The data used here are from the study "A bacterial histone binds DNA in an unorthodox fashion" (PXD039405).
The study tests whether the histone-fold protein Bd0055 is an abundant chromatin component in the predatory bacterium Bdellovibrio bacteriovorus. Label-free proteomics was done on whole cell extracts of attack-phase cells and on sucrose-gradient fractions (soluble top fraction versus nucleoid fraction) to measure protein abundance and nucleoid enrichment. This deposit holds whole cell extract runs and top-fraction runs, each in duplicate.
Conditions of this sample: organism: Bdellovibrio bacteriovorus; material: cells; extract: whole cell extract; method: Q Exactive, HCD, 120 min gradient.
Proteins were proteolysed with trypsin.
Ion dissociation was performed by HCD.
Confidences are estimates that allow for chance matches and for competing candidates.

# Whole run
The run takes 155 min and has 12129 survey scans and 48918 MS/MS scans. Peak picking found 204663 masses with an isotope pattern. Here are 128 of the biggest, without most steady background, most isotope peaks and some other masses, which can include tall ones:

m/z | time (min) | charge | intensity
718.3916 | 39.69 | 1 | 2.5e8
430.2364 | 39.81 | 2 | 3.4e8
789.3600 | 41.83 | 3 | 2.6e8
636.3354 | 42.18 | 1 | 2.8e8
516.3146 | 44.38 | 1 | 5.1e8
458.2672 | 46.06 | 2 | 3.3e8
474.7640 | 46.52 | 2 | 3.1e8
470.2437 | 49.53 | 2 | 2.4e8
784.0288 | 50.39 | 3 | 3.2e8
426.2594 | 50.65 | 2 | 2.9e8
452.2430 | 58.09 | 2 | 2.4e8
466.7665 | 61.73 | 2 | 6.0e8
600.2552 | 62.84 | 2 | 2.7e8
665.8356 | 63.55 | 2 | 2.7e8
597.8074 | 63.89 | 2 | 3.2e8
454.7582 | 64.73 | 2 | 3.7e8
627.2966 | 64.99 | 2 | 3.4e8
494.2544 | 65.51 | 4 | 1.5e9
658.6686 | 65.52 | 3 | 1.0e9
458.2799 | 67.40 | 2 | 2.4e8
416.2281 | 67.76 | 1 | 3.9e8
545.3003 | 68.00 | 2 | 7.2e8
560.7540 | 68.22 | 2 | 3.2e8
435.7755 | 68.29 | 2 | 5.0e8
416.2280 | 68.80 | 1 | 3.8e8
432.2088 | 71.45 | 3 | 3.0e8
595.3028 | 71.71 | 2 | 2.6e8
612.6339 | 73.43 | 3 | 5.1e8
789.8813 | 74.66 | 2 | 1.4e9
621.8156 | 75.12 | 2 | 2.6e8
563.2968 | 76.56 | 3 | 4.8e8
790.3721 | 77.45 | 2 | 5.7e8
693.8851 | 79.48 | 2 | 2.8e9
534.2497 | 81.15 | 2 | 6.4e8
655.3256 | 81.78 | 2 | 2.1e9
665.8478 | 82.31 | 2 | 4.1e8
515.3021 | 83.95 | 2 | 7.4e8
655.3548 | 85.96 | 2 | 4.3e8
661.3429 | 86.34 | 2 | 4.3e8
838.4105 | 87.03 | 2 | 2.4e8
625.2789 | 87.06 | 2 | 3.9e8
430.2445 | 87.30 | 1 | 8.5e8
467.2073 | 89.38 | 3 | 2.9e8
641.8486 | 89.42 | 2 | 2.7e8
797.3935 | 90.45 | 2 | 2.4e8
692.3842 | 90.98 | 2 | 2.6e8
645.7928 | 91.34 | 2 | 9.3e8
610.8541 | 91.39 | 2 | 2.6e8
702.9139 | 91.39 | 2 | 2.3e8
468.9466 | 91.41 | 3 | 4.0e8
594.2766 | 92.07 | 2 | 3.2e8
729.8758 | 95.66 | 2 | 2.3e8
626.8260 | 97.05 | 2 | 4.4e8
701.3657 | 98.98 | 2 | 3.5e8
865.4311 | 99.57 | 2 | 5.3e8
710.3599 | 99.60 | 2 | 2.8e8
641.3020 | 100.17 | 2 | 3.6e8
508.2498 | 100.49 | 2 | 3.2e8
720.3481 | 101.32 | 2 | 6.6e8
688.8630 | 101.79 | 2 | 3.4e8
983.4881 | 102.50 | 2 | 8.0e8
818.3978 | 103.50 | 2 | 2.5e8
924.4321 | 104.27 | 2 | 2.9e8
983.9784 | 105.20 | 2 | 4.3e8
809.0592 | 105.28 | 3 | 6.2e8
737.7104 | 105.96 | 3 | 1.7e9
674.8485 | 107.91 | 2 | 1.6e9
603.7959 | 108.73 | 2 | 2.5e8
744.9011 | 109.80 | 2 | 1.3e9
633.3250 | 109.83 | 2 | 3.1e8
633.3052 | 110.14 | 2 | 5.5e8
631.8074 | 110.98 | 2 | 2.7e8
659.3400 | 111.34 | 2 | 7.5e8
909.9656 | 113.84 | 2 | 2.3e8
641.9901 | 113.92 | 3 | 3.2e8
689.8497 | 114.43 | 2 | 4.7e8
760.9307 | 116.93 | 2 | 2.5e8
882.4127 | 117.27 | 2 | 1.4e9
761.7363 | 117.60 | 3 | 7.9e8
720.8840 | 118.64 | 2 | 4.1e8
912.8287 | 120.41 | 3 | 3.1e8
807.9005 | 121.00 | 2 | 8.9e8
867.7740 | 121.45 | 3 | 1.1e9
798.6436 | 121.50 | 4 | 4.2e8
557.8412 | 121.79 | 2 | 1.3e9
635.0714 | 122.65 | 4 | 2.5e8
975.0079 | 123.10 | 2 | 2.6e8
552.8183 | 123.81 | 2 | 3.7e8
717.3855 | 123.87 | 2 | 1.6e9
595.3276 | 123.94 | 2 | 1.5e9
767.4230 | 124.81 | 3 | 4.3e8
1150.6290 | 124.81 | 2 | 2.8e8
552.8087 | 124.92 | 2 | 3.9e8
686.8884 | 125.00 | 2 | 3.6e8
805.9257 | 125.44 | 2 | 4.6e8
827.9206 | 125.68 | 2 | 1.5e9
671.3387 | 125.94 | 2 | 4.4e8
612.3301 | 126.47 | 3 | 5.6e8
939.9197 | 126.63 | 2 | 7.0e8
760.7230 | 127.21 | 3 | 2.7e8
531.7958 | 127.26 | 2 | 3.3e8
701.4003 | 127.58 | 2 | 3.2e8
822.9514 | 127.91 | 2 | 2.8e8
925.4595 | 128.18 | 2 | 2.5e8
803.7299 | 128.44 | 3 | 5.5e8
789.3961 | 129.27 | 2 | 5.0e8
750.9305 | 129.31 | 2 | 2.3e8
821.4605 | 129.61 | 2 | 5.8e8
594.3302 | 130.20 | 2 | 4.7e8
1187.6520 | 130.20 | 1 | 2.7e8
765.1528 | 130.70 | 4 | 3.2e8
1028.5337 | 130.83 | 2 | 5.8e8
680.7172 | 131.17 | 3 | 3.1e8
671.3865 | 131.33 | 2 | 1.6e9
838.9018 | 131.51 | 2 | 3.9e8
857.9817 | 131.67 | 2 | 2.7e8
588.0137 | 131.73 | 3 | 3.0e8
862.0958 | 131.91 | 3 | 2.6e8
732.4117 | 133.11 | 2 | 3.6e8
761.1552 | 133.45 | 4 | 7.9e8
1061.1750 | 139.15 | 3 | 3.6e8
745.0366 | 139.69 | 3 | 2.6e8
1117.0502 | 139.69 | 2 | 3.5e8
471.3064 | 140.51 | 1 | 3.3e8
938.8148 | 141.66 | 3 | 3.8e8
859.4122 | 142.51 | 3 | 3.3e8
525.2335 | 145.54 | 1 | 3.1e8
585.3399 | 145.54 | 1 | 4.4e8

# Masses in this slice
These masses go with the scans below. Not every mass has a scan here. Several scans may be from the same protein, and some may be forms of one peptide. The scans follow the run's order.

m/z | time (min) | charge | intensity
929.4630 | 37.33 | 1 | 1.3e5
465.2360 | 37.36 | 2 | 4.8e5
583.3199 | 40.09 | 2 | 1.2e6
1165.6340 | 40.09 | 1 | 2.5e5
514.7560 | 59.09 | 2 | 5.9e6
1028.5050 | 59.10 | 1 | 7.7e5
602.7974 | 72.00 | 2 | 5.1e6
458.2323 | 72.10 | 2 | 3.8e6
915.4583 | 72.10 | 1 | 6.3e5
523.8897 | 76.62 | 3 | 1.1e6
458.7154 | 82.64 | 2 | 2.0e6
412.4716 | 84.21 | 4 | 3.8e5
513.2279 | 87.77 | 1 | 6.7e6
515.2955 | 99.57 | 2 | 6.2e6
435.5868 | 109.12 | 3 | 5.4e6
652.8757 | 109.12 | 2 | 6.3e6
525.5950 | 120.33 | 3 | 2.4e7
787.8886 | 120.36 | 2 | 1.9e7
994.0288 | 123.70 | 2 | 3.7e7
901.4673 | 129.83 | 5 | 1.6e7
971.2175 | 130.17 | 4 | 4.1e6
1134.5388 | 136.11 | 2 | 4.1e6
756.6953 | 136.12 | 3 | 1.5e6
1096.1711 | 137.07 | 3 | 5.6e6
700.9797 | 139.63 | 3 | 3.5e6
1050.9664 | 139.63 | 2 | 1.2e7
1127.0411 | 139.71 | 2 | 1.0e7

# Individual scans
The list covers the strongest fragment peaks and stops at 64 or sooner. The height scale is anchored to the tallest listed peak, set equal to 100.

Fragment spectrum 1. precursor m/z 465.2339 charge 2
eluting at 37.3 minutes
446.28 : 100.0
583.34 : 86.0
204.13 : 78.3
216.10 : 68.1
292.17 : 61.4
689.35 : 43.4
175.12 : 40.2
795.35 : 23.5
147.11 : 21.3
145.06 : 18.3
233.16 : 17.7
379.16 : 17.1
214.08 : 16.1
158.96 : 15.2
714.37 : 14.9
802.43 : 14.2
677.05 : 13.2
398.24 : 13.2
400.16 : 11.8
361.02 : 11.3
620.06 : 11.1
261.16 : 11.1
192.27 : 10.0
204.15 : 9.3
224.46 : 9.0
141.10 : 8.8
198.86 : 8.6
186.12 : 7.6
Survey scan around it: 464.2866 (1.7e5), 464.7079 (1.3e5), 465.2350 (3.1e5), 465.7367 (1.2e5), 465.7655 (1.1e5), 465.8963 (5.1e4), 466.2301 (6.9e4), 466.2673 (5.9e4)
Labelled peaks:
* 145.06 = b2
* 175.12 = y1
* 216.10 = b3
* 292.17 = y5++
* 446.28 = y4
* 583.34 = y5
* 714.37 = y6
Suggested sequence: SGAMHGLTR
Match probability: 99%
Competing matches: none close
Protein: Threonine--tRNA ligase (thrS, Q6MML0)

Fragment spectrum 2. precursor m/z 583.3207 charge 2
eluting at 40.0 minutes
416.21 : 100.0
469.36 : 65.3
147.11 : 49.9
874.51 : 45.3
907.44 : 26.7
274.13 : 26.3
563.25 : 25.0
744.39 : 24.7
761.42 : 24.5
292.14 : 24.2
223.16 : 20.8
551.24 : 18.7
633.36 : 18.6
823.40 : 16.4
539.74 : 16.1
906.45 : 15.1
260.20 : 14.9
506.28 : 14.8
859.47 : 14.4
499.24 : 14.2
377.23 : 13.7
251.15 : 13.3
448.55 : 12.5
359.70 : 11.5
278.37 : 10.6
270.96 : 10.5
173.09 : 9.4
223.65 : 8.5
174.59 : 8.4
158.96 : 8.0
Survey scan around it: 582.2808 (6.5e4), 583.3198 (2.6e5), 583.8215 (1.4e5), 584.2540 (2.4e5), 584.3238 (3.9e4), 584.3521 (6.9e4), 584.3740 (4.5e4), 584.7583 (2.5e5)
Labelled peaks:
* 147.11 = y1
* 260.20 = y2
* 274.13 = b3-H2O
* 292.14 = b3
* 506.28 = y9++
* 633.36 = y6
* 744.39 = y7-NH3
* 761.42 = y7
* 874.51 = y8
* 906.45 = b9
Suggested sequence: GPHIQSTGQIK
Match probability: 99%
Competing matches: none close
Protein: Threonine--tRNA ligase (thrS, Q6MML0)

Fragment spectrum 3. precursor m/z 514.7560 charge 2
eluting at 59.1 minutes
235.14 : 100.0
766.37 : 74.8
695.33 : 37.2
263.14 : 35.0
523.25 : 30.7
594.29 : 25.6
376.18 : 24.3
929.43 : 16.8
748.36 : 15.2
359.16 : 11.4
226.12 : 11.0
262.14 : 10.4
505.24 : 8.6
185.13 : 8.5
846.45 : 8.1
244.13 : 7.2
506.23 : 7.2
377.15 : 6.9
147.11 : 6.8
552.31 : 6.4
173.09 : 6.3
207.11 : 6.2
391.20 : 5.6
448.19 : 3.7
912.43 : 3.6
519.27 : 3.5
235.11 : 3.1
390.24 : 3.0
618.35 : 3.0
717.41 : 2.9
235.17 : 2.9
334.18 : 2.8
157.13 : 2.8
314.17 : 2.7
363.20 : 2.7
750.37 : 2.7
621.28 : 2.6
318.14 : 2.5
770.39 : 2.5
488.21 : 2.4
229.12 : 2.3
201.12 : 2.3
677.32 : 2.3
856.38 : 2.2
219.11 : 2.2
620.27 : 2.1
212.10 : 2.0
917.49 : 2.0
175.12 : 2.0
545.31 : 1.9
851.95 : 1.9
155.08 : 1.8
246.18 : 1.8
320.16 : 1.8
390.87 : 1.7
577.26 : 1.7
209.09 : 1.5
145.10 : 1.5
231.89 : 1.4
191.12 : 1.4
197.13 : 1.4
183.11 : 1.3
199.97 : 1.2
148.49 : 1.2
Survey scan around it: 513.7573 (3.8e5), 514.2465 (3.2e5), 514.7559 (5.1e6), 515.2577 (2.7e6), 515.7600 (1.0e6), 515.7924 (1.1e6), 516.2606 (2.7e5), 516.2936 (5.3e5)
Labelled peaks:
* 145.10 = internal AT-CO
* 147.11 = y1
* 155.08 = internal AT-H2O
* 173.09 = internal AT
* 191.12 = internal AF-CO
* 207.11 = internal YA-CO
* 219.11 = internal AF
* 235.11 = internal YA
* 235.14 = a2
* 244.13 = y2-H2O
* 262.14 = y2
* 263.14 = b2
* 320.16 = internal TAF
* 334.18 = b3
* 359.16 = y3-NH3
* 376.18 = y3
* 377.15 = internal FND
* 391.20 = internal ATAF
* 505.24 = y4-H2O
* 523.25 = y4
* 577.26 = y5-NH3
* 594.29 = y5
* 677.32 = y6-H2O
* 695.33 = y6
* 748.36 = y7-H2O
* 766.37 = y7
* 929.43 = y8
Suggested sequence: VYATAFNDK
Match probability: 99%
Competing matches: none close
Protein: Threonine--tRNA ligase (thrS, Q6MML0)

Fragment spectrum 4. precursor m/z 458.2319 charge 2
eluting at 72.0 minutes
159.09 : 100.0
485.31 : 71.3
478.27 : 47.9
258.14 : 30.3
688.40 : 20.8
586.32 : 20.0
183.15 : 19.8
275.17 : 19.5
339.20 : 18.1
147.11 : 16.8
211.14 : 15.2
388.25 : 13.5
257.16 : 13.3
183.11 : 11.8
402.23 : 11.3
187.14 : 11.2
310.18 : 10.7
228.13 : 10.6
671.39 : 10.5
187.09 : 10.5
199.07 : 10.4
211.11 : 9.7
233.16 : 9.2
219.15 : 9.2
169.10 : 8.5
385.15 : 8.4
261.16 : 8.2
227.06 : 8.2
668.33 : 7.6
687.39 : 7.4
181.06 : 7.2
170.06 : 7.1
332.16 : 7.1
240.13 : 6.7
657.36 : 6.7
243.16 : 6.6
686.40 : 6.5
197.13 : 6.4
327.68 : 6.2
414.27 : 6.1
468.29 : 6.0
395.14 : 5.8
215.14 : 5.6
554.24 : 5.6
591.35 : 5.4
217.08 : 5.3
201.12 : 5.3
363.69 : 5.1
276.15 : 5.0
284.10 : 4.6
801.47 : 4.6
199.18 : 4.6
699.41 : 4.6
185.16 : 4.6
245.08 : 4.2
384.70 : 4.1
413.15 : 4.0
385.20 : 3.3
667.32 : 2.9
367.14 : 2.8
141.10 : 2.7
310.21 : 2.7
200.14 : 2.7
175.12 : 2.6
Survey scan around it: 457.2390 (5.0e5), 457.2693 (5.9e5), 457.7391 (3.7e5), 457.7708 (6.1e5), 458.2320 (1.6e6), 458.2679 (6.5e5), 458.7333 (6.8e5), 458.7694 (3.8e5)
Labelled peaks:
* 147.11 = y1
* 159.09 = imm(W)
* 183.15 = internal PI-CO
* 211.14 = internal PI
* 217.08 = a2
* 227.06 = b2-H2O
* 243.16 = y4++
* 245.08 = b2
* 257.16 = y2-H2O
* 258.14 = y2-NH3
* 275.17 = y2
* 327.68 = y5-NH3++
* 339.20 = internal PIQ
* 384.70 = y6-H2O++
* 385.20 = y6-NH3++
* 388.25 = y3
* 413.15 = b3-H2O
* 468.29 = y4-NH3
* 485.31 = y4
* 671.39 = y5
Suggested sequence: EDWPIQK
Match probability: 99%
Competing matches: none close
Protein: Threonine--tRNA ligase (thrS, Q6MML0)

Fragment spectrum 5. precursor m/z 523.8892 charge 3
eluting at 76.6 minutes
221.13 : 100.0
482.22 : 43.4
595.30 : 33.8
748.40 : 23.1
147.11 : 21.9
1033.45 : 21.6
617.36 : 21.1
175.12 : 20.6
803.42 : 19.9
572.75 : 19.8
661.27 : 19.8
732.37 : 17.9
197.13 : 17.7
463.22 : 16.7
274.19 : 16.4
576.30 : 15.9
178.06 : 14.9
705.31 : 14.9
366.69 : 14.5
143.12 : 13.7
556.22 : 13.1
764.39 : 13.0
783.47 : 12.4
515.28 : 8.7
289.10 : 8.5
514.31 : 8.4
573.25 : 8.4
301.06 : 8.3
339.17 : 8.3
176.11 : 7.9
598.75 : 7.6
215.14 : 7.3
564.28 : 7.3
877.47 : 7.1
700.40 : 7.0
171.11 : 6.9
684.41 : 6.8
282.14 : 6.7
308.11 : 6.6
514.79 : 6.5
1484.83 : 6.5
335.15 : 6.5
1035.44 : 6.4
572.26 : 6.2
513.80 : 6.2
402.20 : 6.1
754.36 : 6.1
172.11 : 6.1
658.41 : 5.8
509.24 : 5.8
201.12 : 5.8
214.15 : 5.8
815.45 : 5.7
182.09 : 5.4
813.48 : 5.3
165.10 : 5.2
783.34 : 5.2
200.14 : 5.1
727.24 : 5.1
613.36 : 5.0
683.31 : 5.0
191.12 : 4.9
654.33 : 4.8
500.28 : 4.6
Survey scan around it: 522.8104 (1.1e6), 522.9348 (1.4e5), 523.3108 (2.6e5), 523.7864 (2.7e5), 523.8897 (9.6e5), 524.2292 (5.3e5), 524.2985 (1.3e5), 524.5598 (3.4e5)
Labelled peaks:
* 175.12 = y1
* 221.13 = a2
* 335.15 = y2
* 366.69 = y5++
* 402.20 = y6++
* 482.22 = y3
* 572.26 = y9-H2O++
* 572.75 = y9-NH3++
* 595.30 = y4
* 661.27 = y10++
* 732.37 = y5
* 1033.45 = y8
Suggested sequence: TFC[+57.0215]QDDAHIFC[+57.0215]R
Match probability: 99%
Competing matches: none close
Protein: Threonine--tRNA ligase (thrS, Q6MML0)

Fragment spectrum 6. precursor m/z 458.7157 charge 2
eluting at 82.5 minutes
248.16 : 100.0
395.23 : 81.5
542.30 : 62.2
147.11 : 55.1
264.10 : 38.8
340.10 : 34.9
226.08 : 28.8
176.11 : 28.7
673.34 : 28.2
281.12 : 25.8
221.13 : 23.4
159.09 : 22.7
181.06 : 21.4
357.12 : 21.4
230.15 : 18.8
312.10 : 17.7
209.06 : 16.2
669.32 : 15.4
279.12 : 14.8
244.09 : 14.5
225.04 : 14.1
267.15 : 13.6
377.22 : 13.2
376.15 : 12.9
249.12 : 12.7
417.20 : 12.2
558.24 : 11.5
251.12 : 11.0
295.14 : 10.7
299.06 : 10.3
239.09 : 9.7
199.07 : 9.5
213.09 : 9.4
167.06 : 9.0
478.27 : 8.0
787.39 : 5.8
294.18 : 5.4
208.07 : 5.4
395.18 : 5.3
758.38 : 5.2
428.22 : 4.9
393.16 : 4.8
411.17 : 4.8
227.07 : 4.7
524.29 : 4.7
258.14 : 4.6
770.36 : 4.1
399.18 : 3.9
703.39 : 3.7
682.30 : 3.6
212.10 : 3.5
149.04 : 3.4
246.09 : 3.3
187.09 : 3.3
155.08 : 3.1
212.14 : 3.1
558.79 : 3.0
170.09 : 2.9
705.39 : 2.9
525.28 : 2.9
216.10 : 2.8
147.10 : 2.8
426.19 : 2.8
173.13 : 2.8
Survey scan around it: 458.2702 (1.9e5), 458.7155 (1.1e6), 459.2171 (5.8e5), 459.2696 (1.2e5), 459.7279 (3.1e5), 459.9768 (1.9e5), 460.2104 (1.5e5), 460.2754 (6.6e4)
Labelled peaks:
* 147.11 = y1
* 216.10 = a2
* 221.13 = internal FT-CO
* 226.08 = b2-H2O
* 227.07 = b2-NH3
* 230.15 = y2-H2O
* 244.09 = b2
* 246.09 = internal NM
* 248.16 = y2
* 249.12 = internal FT
* 251.12 = internal MF-CO
* 267.15 = internal FF-CO
* 279.12 = internal MF
* 295.14 = internal FF
* 357.12 = b3-H2O
* 377.22 = y3-H2O
* 393.16 = internal NMF
* 395.23 = y3
* 426.19 = internal MFF
* 524.29 = y4-H2O
* 542.30 = y4
* 673.34 = y5
* 770.36 = y6-NH3
* 787.39 = y6
Suggested sequence: ENMFFTK
Match probability: 99%
Competing matches: none close
Protein: Threonine--tRNA ligase (thrS, Q6MML0)

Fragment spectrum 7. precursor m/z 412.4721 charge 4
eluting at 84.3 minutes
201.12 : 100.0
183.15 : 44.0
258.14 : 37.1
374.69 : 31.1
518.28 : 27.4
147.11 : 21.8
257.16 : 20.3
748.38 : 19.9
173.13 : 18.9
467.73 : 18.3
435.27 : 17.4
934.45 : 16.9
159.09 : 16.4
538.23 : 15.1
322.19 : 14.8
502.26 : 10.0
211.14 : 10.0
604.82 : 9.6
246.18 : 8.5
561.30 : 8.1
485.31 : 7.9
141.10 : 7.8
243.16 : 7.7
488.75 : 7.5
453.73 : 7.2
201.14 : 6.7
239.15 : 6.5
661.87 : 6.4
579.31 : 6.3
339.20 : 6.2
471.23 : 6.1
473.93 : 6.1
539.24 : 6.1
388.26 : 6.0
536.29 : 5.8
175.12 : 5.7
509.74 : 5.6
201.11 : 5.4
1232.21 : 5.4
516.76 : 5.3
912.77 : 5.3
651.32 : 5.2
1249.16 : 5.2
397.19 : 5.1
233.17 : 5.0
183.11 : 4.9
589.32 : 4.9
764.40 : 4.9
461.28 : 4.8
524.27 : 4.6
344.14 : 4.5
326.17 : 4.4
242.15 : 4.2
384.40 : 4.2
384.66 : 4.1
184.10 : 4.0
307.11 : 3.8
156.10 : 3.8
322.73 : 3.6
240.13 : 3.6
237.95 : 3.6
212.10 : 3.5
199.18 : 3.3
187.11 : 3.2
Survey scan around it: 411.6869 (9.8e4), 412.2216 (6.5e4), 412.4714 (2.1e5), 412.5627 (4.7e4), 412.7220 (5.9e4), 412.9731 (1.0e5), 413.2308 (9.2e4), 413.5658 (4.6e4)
Relative to scan 4, this peptide measures about 731.41 Da heavier. Recurring here: scan 4's y1, y3, y4 and y4++.
Labelled peaks:
* 147.11 = y1
* 159.09 = imm(W)
* 201.12 = a2
* 243.16 = y4++
* 257.16 = y2-H2O
* 258.14 = y2-NH3
* 326.17 = b3
* 339.20 = internal PIQ
* 388.26 = y3
* 485.31 = y4
* 488.75 = b8++
* 536.29 = y8++
* 604.82 = y9++
* 748.38 = internal PIHRED
Suggested sequence: DLPIHREDWPIQK
Match probability: 99%
Competing matches: none close
Protein: Threonine--tRNA ligase (thrS, Q6MML0)

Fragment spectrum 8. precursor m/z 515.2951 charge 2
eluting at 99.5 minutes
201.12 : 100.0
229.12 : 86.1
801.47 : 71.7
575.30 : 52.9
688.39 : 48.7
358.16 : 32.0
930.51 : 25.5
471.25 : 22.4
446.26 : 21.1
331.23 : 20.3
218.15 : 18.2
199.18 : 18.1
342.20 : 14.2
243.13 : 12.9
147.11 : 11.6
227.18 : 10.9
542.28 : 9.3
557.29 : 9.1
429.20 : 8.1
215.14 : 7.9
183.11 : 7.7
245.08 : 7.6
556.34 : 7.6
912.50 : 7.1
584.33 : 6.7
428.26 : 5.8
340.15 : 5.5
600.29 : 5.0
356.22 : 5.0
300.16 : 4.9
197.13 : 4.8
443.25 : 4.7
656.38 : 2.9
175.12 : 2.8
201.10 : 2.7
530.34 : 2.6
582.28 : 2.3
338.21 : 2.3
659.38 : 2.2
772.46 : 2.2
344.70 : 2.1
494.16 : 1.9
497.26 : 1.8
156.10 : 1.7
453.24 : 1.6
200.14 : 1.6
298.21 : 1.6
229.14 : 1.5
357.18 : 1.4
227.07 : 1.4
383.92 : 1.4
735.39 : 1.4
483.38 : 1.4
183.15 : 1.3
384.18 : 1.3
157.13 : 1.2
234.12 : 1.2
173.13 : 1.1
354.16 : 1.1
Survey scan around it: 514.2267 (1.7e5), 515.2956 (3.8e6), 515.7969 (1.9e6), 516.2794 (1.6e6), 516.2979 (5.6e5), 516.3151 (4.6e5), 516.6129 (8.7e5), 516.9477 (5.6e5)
Labelled peaks:
* 147.11 = y1
* 199.18 = internal LI-CO
* 200.14 = y2-H2O
* 201.12 = a2
* 215.14 = internal EL-CO
* 218.15 = y2
* 227.07 = internal ED-H2O
* 227.18 = internal LI
* 229.12 = b2
* 243.13 = internal EL
* 245.08 = internal ED
* 300.16 = internal DLA
* 331.23 = y3
* 338.21 = internal ELI-H2O
* 340.15 = internal IED-H2O
* 342.20 = b3
* 344.70 = y6++
* 356.22 = internal ELI
* 358.16 = internal IED
* 429.20 = internal EDLA
* 446.26 = y4
* 471.25 = internal LIED
* 556.34 = a5
* 557.29 = y5-H2O
* 575.30 = y5
* 584.33 = b5
* 688.39 = y6
* 801.47 = y7
* 912.50 = y8-H2O
* 930.51 = y8
Suggested sequence: VELIEDLAK
Match probability: 99%
Competing matches: none close
Protein: Threonine--tRNA ligase (thrS, Q6MML0)

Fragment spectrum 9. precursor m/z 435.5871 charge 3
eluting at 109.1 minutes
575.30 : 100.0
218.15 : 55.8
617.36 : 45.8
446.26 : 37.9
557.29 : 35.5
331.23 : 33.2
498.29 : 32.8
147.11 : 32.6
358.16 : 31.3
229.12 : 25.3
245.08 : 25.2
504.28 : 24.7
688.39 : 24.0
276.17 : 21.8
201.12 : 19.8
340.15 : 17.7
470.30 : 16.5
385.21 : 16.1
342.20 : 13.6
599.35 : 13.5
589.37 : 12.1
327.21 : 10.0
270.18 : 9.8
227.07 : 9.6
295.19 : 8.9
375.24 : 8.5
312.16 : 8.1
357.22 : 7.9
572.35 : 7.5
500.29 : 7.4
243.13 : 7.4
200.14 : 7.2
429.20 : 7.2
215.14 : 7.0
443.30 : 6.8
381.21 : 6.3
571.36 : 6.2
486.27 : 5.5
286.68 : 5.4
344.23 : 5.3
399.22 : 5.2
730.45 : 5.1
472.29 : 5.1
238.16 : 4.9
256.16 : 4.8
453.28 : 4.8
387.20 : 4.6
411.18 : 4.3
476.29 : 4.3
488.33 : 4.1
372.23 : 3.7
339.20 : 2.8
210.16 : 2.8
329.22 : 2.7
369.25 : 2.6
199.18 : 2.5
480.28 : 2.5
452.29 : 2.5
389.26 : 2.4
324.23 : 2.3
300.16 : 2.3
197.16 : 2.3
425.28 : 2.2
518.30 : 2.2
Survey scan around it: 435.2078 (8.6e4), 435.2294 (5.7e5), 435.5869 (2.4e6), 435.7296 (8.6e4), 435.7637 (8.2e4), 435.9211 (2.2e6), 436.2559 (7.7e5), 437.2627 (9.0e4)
Against scan 8, this peptide measures about 275.16 Da heavier. The peaks in common include scan 8's y1, y2, y3, y4, y5 and y6. Moved by the same mass: scan 8's b2 to 504.28 (b4 here), b3 to 617.36 (b5 here).
Labelled peaks:
* 147.11 = y1
* 200.14 = y2-H2O
* 201.12 = y2-NH3
* 215.14 = internal EL-CO
* 218.15 = y2
* 227.07 = internal ED-H2O
* 229.12 = internal VE
* 243.13 = internal EL
* 245.08 = internal ED
* 276.17 = b2
* 300.16 = internal DLA
* 331.23 = y3
* 340.15 = internal IED-H2O
* 342.20 = internal VEL
* 358.16 = internal IED
* 375.24 = b3
* 429.20 = internal EDLA
* 446.26 = y4
* 470.30 = internal KVEL
* 476.29 = a4
* 486.27 = b4-H2O
* 504.28 = b4
* 557.29 = y5-H2O
* 575.30 = y5
* 589.37 = a5
* 599.35 = b5-H2O
* 617.36 = b5
* 688.39 = y6
* 730.45 = b6
Suggested sequence: FKVELIEDLAK
Match probability: 99%
Competing matches: none close
Protein: Threonine--tRNA ligase (thrS, Q6MML0)

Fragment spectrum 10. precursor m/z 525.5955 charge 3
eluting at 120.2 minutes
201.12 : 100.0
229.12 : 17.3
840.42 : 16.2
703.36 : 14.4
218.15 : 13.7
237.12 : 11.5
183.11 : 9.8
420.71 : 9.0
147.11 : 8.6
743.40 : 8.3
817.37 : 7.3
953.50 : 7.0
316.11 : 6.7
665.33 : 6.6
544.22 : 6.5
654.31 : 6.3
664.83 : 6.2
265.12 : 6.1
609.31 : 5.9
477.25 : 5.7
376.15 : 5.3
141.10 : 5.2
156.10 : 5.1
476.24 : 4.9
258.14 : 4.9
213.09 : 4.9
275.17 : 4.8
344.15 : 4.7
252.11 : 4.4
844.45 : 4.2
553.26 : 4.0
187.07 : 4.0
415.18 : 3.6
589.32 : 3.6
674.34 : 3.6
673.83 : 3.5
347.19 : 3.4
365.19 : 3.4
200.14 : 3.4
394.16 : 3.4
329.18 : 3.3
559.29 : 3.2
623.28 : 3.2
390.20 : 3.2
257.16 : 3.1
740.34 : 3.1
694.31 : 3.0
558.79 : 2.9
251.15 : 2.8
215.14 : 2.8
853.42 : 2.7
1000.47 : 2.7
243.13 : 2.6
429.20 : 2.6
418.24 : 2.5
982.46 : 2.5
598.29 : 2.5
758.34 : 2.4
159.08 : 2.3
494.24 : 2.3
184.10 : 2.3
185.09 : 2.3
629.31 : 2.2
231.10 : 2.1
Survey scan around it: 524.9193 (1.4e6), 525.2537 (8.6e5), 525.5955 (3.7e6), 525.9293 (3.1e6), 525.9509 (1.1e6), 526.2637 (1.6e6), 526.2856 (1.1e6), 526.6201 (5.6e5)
Labelled peaks:
* 147.11 = y1
* 200.14 = y2-H2O
* 201.12 = a2
* 213.09 = internal ET-H2O
* 215.14 = internal LE-CO
* 218.15 = y2
* 229.12 = b2
* 231.10 = internal ET
* 237.12 = internal TY-CO
* 243.13 = internal LE
* 251.15 = internal LH
* 252.11 = internal HN
* 265.12 = internal TY
* 329.18 = y3-H2O
* 347.19 = y3
* 365.19 = internal LHN
* 376.15 = internal ETY-H2O
* 394.16 = internal ETY
* 420.71 = y7++
* 476.24 = y4
* 477.25 = y8++
* 494.24 = internal HNIE
* 558.79 = y9++
* 559.29 = y9++ isotope
* 589.32 = y5
* 609.31 = y10++
* 664.83 = y11-H2O++
* 665.33 = y11-H2O++ isotope
* 673.83 = y11++
* 674.34 = y11++ isotope
* 703.36 = y6
* 840.42 = y7
* 953.50 = y8
Suggested sequence: DLETYLHNIEEAK
Match probability: 99%
Competing matches: none close
Protein: Threonine--tRNA ligase (thrS, Q6MML0)

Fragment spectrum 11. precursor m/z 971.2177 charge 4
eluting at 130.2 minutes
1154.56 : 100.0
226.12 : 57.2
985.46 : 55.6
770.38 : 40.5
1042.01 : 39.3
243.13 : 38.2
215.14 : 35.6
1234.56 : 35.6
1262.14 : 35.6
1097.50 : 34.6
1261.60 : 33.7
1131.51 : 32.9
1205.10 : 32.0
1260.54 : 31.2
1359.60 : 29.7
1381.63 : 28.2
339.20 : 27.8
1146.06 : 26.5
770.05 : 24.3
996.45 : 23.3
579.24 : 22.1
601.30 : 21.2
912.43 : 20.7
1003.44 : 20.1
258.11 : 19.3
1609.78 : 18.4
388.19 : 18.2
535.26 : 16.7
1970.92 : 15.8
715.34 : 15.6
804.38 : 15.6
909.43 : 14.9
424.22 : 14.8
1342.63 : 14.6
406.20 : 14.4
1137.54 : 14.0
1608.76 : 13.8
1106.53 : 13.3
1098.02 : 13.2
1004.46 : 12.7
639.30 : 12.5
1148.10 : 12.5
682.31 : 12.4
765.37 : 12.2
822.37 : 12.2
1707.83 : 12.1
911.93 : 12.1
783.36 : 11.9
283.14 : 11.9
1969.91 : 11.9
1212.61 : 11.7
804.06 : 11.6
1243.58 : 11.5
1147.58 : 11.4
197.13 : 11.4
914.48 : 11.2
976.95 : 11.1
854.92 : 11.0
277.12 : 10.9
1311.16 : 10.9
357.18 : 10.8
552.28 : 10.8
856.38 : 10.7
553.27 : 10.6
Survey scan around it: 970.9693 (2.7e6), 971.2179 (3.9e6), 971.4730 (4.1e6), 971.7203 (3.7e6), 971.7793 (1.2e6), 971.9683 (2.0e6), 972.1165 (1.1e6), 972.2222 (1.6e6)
Labelled peaks:
* 215.14 = a2
* 226.12 = internal PQ
* 243.13 = b2
* 258.11 = internal QE
* 277.12 = internal FE
* 339.20 = internal PQI
* 357.18 = internal QEV
* 388.19 = b3-H2O
* 406.20 = b3
* 424.22 = y3
* 535.26 = b4-H2O
* 552.28 = y4
* 553.27 = b4
* 601.30 = internal PQIFD
* 682.31 = b5
* 715.34 = y5
* 770.05 = y19+++
* 770.38 = y19+++ isotope
* 783.36 = b6
* 822.37 = b7-H2O
* 909.43 = y7
* 911.93 = y15++
* 976.95 = y16-NH3++
* 985.46 = y16++
* 996.45 = y8
* 1003.44 = b8
* 1042.01 = y17++
* 1097.50 = y9
* 1131.51 = b9
* 1146.06 = y19-NH3++
* 1154.56 = y19++
* 1205.10 = y20++
* 1234.56 = y10
* 1260.54 = b10
* 1311.16 = y22++
* 1359.60 = b11
* 1381.63 = y11
* 1608.76 = y13
* 1609.78 = y13 isotope
* 1707.83 = y14
* 1969.91 = y16
* 1970.92 = y16 isotope
Suggested sequence: ELYFETGYQEVITPQIFDVNLFHTSGHYQNYK with an M+1 precursor
Match probability: 99%
Competing matches: none close
Protein: Threonine--tRNA ligase (thrS, Q6MML0)

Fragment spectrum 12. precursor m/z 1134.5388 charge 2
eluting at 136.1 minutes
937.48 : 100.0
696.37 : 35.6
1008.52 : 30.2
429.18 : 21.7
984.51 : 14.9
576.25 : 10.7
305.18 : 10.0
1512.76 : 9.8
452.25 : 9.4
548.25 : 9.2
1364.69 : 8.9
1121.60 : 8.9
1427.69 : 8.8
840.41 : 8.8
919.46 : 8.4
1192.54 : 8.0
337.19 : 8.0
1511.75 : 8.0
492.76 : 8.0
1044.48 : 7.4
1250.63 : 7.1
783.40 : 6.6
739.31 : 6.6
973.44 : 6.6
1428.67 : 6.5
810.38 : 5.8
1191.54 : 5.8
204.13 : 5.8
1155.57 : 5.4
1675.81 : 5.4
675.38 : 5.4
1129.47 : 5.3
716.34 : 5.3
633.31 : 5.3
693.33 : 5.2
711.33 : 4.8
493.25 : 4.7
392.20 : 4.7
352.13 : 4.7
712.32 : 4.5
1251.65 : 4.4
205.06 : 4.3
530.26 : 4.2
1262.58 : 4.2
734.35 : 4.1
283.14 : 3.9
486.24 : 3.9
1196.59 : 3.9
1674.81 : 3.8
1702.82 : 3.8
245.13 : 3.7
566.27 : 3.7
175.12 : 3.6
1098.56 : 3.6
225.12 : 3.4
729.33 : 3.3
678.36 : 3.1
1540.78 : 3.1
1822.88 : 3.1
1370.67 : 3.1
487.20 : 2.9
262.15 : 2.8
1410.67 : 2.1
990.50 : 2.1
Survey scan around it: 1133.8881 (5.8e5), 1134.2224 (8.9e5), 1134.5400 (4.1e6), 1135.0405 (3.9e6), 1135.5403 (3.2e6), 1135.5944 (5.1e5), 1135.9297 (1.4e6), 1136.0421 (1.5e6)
Labelled peaks:
* 204.13 = y2
* 205.06 = internal GM[+15.9949]
* 225.12 = b2-H2O
* 245.13 = internal PF
* 305.18 = y3
* 352.13 = internal GM[+15.9949]F
* 392.20 = internal PFF
* 429.18 = b4-H2O
* 452.25 = y4
* 530.26 = b5-CH4SO
* 576.25 = b5-H2O
* 633.31 = internal PGSPFF
* 678.36 = y6-H2O
* 693.33 = b6-CH4SO
* 696.37 = y6
* 739.31 = b6-H2O
* 783.40 = y7
* 840.41 = y8
* 919.46 = y9-H2O
* 937.48 = y9
* 990.50 = y10-H2O
* 1008.52 = y10
* 1121.60 = y11
* 1129.47 = b9-H2O
* 1250.63 = y12
* 1364.69 = y13
* 1511.75 = y14
* 1512.76 = y14 isotope
* 1674.81 = y15
* 1675.81 = y15 isotope
Suggested sequence: ELGM[+15.9949]FYFNELAPGSPFFTGK
Match probability: 99%
Competing matches: none close
Protein: Threonine--tRNA ligase (thrS, Q6MML0)

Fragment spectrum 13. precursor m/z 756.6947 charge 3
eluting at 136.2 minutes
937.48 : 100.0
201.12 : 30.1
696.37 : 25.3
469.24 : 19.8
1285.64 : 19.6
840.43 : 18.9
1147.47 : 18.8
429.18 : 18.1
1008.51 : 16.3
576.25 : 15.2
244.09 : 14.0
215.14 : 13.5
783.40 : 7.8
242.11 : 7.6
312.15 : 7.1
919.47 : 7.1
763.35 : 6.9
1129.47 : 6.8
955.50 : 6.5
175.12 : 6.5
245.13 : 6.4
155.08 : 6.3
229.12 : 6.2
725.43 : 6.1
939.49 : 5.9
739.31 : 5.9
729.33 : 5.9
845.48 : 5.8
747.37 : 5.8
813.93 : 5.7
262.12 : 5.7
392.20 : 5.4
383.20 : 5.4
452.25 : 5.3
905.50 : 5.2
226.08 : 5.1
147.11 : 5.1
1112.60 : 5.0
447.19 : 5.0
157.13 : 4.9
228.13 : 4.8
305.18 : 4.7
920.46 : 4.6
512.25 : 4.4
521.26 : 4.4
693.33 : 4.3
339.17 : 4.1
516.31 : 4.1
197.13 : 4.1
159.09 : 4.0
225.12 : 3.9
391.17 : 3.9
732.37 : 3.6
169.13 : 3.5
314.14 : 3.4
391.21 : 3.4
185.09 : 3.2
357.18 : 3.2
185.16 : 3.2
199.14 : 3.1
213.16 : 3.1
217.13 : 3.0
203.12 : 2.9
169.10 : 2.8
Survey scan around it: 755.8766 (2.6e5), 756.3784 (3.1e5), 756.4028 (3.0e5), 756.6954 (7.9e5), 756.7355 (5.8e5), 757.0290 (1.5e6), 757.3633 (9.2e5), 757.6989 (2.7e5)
Same neutral mass as scan 12, in a different charge state and at about the same time. Shared peaks include scan 12's y3, y4, y6, y7, y8, y9 and y10.
Labelled peaks:
* 147.11 = y1
* 155.08 = internal PG
* 169.10 = internal AP
* 185.09 = internal SP
* 215.14 = a2
* 217.13 = internal PF-CO
* 225.12 = b2-H2O
* 226.08 = internal NE-H2O
* 242.11 = internal PGS
* 244.09 = internal NE
* 245.13 = internal PF
* 262.12 = internal FN
* 305.18 = y3
* 339.17 = internal PGSP
* 357.18 = internal NEL
* 383.20 = y7-H2O++
* 392.20 = internal PFF
* 429.18 = b4-H2O
* 447.19 = b4
* 452.25 = y4
* 469.24 = y9++
* 576.25 = b5-H2O
* 693.33 = b6-CH4SO
* 696.37 = y6
* 739.31 = b6-H2O
* 747.37 = y14-H2O++
* 783.40 = y7
* 840.43 = y8
* 919.47 = y9-H2O
* 920.46 = y9-NH3
* 937.48 = y9
* 1008.51 = y10
* 1129.47 = b9-H2O
* 1147.47 = b9
Suggested sequence: ELGM[+15.9949]FYFNELAPGSPFFTGK
Match probability: 99%
Competing matches: none close
Protein: Threonine--tRNA ligase (thrS, Q6MML0)

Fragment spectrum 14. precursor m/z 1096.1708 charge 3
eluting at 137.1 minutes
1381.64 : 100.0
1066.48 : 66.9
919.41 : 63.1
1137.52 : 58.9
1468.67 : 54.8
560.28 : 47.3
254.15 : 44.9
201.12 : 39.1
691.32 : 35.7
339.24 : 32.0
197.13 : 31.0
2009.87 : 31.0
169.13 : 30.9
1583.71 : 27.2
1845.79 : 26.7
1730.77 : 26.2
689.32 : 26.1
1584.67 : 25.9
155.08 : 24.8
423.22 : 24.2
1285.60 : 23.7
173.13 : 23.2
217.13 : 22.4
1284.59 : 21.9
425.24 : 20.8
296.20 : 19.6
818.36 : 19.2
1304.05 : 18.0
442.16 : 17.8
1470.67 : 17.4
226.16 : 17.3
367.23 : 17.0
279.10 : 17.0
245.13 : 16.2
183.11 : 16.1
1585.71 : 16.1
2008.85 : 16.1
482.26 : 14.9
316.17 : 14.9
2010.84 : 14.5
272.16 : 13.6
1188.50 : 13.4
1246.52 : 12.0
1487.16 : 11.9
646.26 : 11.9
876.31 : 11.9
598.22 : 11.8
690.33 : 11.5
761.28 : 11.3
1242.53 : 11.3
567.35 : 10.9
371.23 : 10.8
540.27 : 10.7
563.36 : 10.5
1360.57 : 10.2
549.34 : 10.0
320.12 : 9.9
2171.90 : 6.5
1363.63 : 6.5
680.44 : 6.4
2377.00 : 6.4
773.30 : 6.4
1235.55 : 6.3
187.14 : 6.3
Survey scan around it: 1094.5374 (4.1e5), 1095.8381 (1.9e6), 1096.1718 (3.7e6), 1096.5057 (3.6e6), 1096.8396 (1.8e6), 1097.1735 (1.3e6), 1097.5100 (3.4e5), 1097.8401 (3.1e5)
Labelled peaks:
* 155.08 = internal GP
* 169.13 = internal PV-CO
* 173.13 = a2
* 183.11 = b2-H2O
* 197.13 = internal PV
* 201.12 = b2
* 217.13 = internal PF-CO
* 245.13 = internal PF
* 254.15 = internal GPV
* 272.16 = internal TIG
* 279.10 = internal YD
* 296.20 = b3-H2O
* 316.17 = internal PFA
* 320.12 = internal N[+0.9840]GF
* 367.23 = internal IGPV
* 371.23 = b4
* 423.22 = y3
* 425.24 = internal PVID
* 442.16 = internal YYD
* 540.27 = internal PVIDN[+0.9840]
* 549.34 = b6-H2O
* 560.28 = y4
* 567.35 = b6
* 680.44 = b7
* 689.32 = y5
* 691.32 = y11++
* 818.36 = y6
* 919.41 = y7
* 1066.48 = y8
* 1137.52 = y9
* 1188.50 = y19++
* 1284.59 = y10
* 1285.60 = y10 isotope
* 1363.63 = y11-H2O
* 1381.64 = y11
* 1468.67 = y12
* 1583.71 = y13
* 1730.77 = y14
* 1845.79 = y15
* 2008.85 = y16
* 2009.87 = y16 isotope
* 2171.90 = y17
Suggested sequence: VTIGPVIDN[+0.9840]GFYYDFDSPFAFTEEHFEK with an M+1 precursor
Match probability: 85%
Competing matches: none close
Protein: Threonine--tRNA ligase (thrS, Q6MML0)

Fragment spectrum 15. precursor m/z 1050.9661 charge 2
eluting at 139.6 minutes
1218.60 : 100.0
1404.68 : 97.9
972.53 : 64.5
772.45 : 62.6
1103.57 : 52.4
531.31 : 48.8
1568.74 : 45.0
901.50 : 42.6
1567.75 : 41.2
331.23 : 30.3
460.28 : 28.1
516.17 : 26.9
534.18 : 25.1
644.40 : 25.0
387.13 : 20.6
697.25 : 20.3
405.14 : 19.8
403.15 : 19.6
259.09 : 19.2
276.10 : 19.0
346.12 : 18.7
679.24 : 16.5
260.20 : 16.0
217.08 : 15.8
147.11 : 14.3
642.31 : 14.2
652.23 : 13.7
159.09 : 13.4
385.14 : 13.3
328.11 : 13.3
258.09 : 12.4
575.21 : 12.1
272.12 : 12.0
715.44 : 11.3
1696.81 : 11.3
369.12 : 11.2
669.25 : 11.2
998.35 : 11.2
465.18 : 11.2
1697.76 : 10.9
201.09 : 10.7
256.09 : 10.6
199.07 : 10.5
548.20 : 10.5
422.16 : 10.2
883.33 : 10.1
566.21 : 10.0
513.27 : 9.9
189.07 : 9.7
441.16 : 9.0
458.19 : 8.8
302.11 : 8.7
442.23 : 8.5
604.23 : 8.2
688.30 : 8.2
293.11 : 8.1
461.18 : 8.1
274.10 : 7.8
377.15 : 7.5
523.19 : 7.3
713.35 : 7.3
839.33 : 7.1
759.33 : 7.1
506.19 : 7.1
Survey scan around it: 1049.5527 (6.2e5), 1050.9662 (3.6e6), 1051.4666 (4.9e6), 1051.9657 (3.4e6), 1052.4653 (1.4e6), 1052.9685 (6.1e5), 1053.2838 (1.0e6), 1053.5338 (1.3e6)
Labelled peaks:
* 147.11 = y1
* 159.09 = imm(W)
* 189.07 = b2
* 199.07 = internal SE-H2O
* 201.09 = internal AE
* 217.08 = internal SE
* 256.09 = internal GSE-H2O
* 258.09 = b3-H2O
* 259.09 = internal EE
* 260.20 = y2
* 272.12 = internal AEA
* 274.10 = internal GSE
* 276.10 = b3
* 293.11 = internal EY
* 302.11 = internal WD
* 328.11 = internal SEE-H2O
* 331.23 = y3
* 346.12 = internal SEE
* 377.15 = a4
* 387.13 = b4-H2O
* 403.15 = internal GSEE
* 405.14 = b4
* 422.16 = internal EEY
* 460.28 = y4
* 465.18 = internal YWD
* 506.19 = a5
* 516.17 = b5-H2O
* 531.31 = y5
* 534.18 = b5
* 644.40 = y6
* 679.24 = b6-H2O
* 697.25 = b6
* 715.44 = y7
* 772.45 = y8
* 883.33 = b7
* 901.50 = y9
* 972.53 = y10
* 998.35 = b8
* 1103.57 = y11
* 1218.60 = y12
* 1404.68 = y13
* 1567.75 = y14
* 1568.74 = y14 isotope
Suggested sequence: MGSEEYWDMAEGALAEALK
Match probability: 99%
Competing matches: none close
Protein: Threonine--tRNA ligase (thrS, Q6MML0)

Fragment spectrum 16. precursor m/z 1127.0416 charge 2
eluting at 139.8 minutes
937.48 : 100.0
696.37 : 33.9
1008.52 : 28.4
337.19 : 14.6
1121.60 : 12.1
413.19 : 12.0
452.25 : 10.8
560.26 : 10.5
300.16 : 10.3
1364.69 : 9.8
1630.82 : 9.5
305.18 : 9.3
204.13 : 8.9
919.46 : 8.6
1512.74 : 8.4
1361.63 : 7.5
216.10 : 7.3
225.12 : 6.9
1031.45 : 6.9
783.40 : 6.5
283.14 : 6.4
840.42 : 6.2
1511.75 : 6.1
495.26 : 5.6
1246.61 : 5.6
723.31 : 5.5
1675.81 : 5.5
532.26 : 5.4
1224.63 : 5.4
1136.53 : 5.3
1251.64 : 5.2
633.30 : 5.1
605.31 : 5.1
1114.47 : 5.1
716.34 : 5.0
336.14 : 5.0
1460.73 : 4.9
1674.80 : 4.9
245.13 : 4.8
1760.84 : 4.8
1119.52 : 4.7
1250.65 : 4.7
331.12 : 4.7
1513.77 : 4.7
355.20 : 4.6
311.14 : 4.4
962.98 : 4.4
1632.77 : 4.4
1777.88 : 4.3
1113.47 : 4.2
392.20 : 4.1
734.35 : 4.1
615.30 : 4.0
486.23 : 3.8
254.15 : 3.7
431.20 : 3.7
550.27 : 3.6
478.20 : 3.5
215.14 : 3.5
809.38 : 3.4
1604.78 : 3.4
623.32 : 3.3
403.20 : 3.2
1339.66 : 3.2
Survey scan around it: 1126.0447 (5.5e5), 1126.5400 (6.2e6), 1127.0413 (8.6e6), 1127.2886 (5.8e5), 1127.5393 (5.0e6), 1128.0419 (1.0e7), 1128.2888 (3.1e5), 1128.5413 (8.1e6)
Labelled peaks:
* 204.13 = y2
* 215.14 = a2
* 225.12 = b2-H2O
* 245.13 = internal PF
* 283.14 = internal FY-CO
* 300.16 = b3
* 305.18 = y3
* 311.14 = internal FY
* 336.14 = internal GMF
* 392.20 = internal PFF
* 403.20 = a4
* 413.19 = b4-H2O
* 431.20 = b4
* 452.25 = y4
* 486.23 = internal PGSPF
* 550.27 = internal PFFTG
* 560.26 = b5-H2O
* 633.30 = internal PGSPFF
* 696.37 = y6
* 723.31 = b6-H2O
* 783.40 = y7
* 840.42 = y8
* 919.46 = y9-H2O
* 937.48 = y9
* 1008.52 = y10
* 1113.47 = b9-H2O
* 1114.47 = b9-H2O isotope
* 1121.60 = y11
* 1250.65 = y12
* 1364.69 = y13
* 1511.75 = y14
* 1512.74 = y14 isotope
Suggested sequence: ELGMFYFNELAPGSPFFTGK with an M+1 precursor
Match probability: 99%
Competing matches: none close
Protein: Threonine--tRNA ligase (thrS, Q6MML0)

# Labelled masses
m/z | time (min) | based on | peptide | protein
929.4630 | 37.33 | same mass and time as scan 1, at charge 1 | SGAMHGLTR | thrS
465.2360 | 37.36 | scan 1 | SGAMHGLTR | thrS
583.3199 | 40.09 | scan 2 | GPHIQSTGQIK | thrS
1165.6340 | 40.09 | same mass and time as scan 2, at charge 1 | GPHIQSTGQIK | thrS
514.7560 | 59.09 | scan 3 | VYATAFNDK | thrS
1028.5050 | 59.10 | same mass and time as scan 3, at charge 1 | VYATAFNDK | thrS
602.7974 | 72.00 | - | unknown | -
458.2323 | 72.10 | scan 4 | EDWPIQK | thrS
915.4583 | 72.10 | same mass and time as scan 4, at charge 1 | EDWPIQK | thrS
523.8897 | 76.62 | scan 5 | TFC[+57.0215]QDDAHIFC[+57.0215]R | thrS
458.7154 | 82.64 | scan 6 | ENMFFTK | thrS
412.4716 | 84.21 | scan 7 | DLPIHREDWPIQK | thrS
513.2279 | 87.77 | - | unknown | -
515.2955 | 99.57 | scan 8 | VELIEDLAK | thrS
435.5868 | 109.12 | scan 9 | FKVELIEDLAK | thrS
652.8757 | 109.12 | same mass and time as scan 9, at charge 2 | FKVELIEDLAK | thrS
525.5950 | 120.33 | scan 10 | DLETYLHNIEEAK | thrS
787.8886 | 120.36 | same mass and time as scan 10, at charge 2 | DLETYLHNIEEAK | thrS
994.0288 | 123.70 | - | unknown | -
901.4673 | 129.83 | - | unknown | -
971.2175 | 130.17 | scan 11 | ELYFETGYQEVITPQIFDVNLFHTSGHYQNYK with an M+1 precursor | thrS
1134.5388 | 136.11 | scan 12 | ELGM[+15.9949]FYFNELAPGSPFFTGK | thrS
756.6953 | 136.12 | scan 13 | ELGM[+15.9949]FYFNELAPGSPFFTGK | thrS
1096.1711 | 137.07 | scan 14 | VTIGPVIDN[+0.9840]GFYYDFDSPFAFTEEHFEK with an M+1 precursor | thrS
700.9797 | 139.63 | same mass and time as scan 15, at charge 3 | MGSEEYWDMAEGALAEALK | thrS
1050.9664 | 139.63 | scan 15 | MGSEEYWDMAEGALAEALK | thrS
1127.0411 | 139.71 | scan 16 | ELGMFYFNELAPGSPFFTGK with an M+1 precursor | thrS

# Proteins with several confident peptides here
- Scans 1, 2, 3, 4, 5, 6, 7, 8, 9, 10, 11, 12, 13, 14, 15 and 16: 14 peptides of Threonine--tRNA ligase (thrS, Q6MML0). These scans cover residues 98-125, 137-149, 161-171, 192-202, 226-234, 236-248, 258-277, 291-329, 375-383, 386-397 and 436-454 of its 656 residues.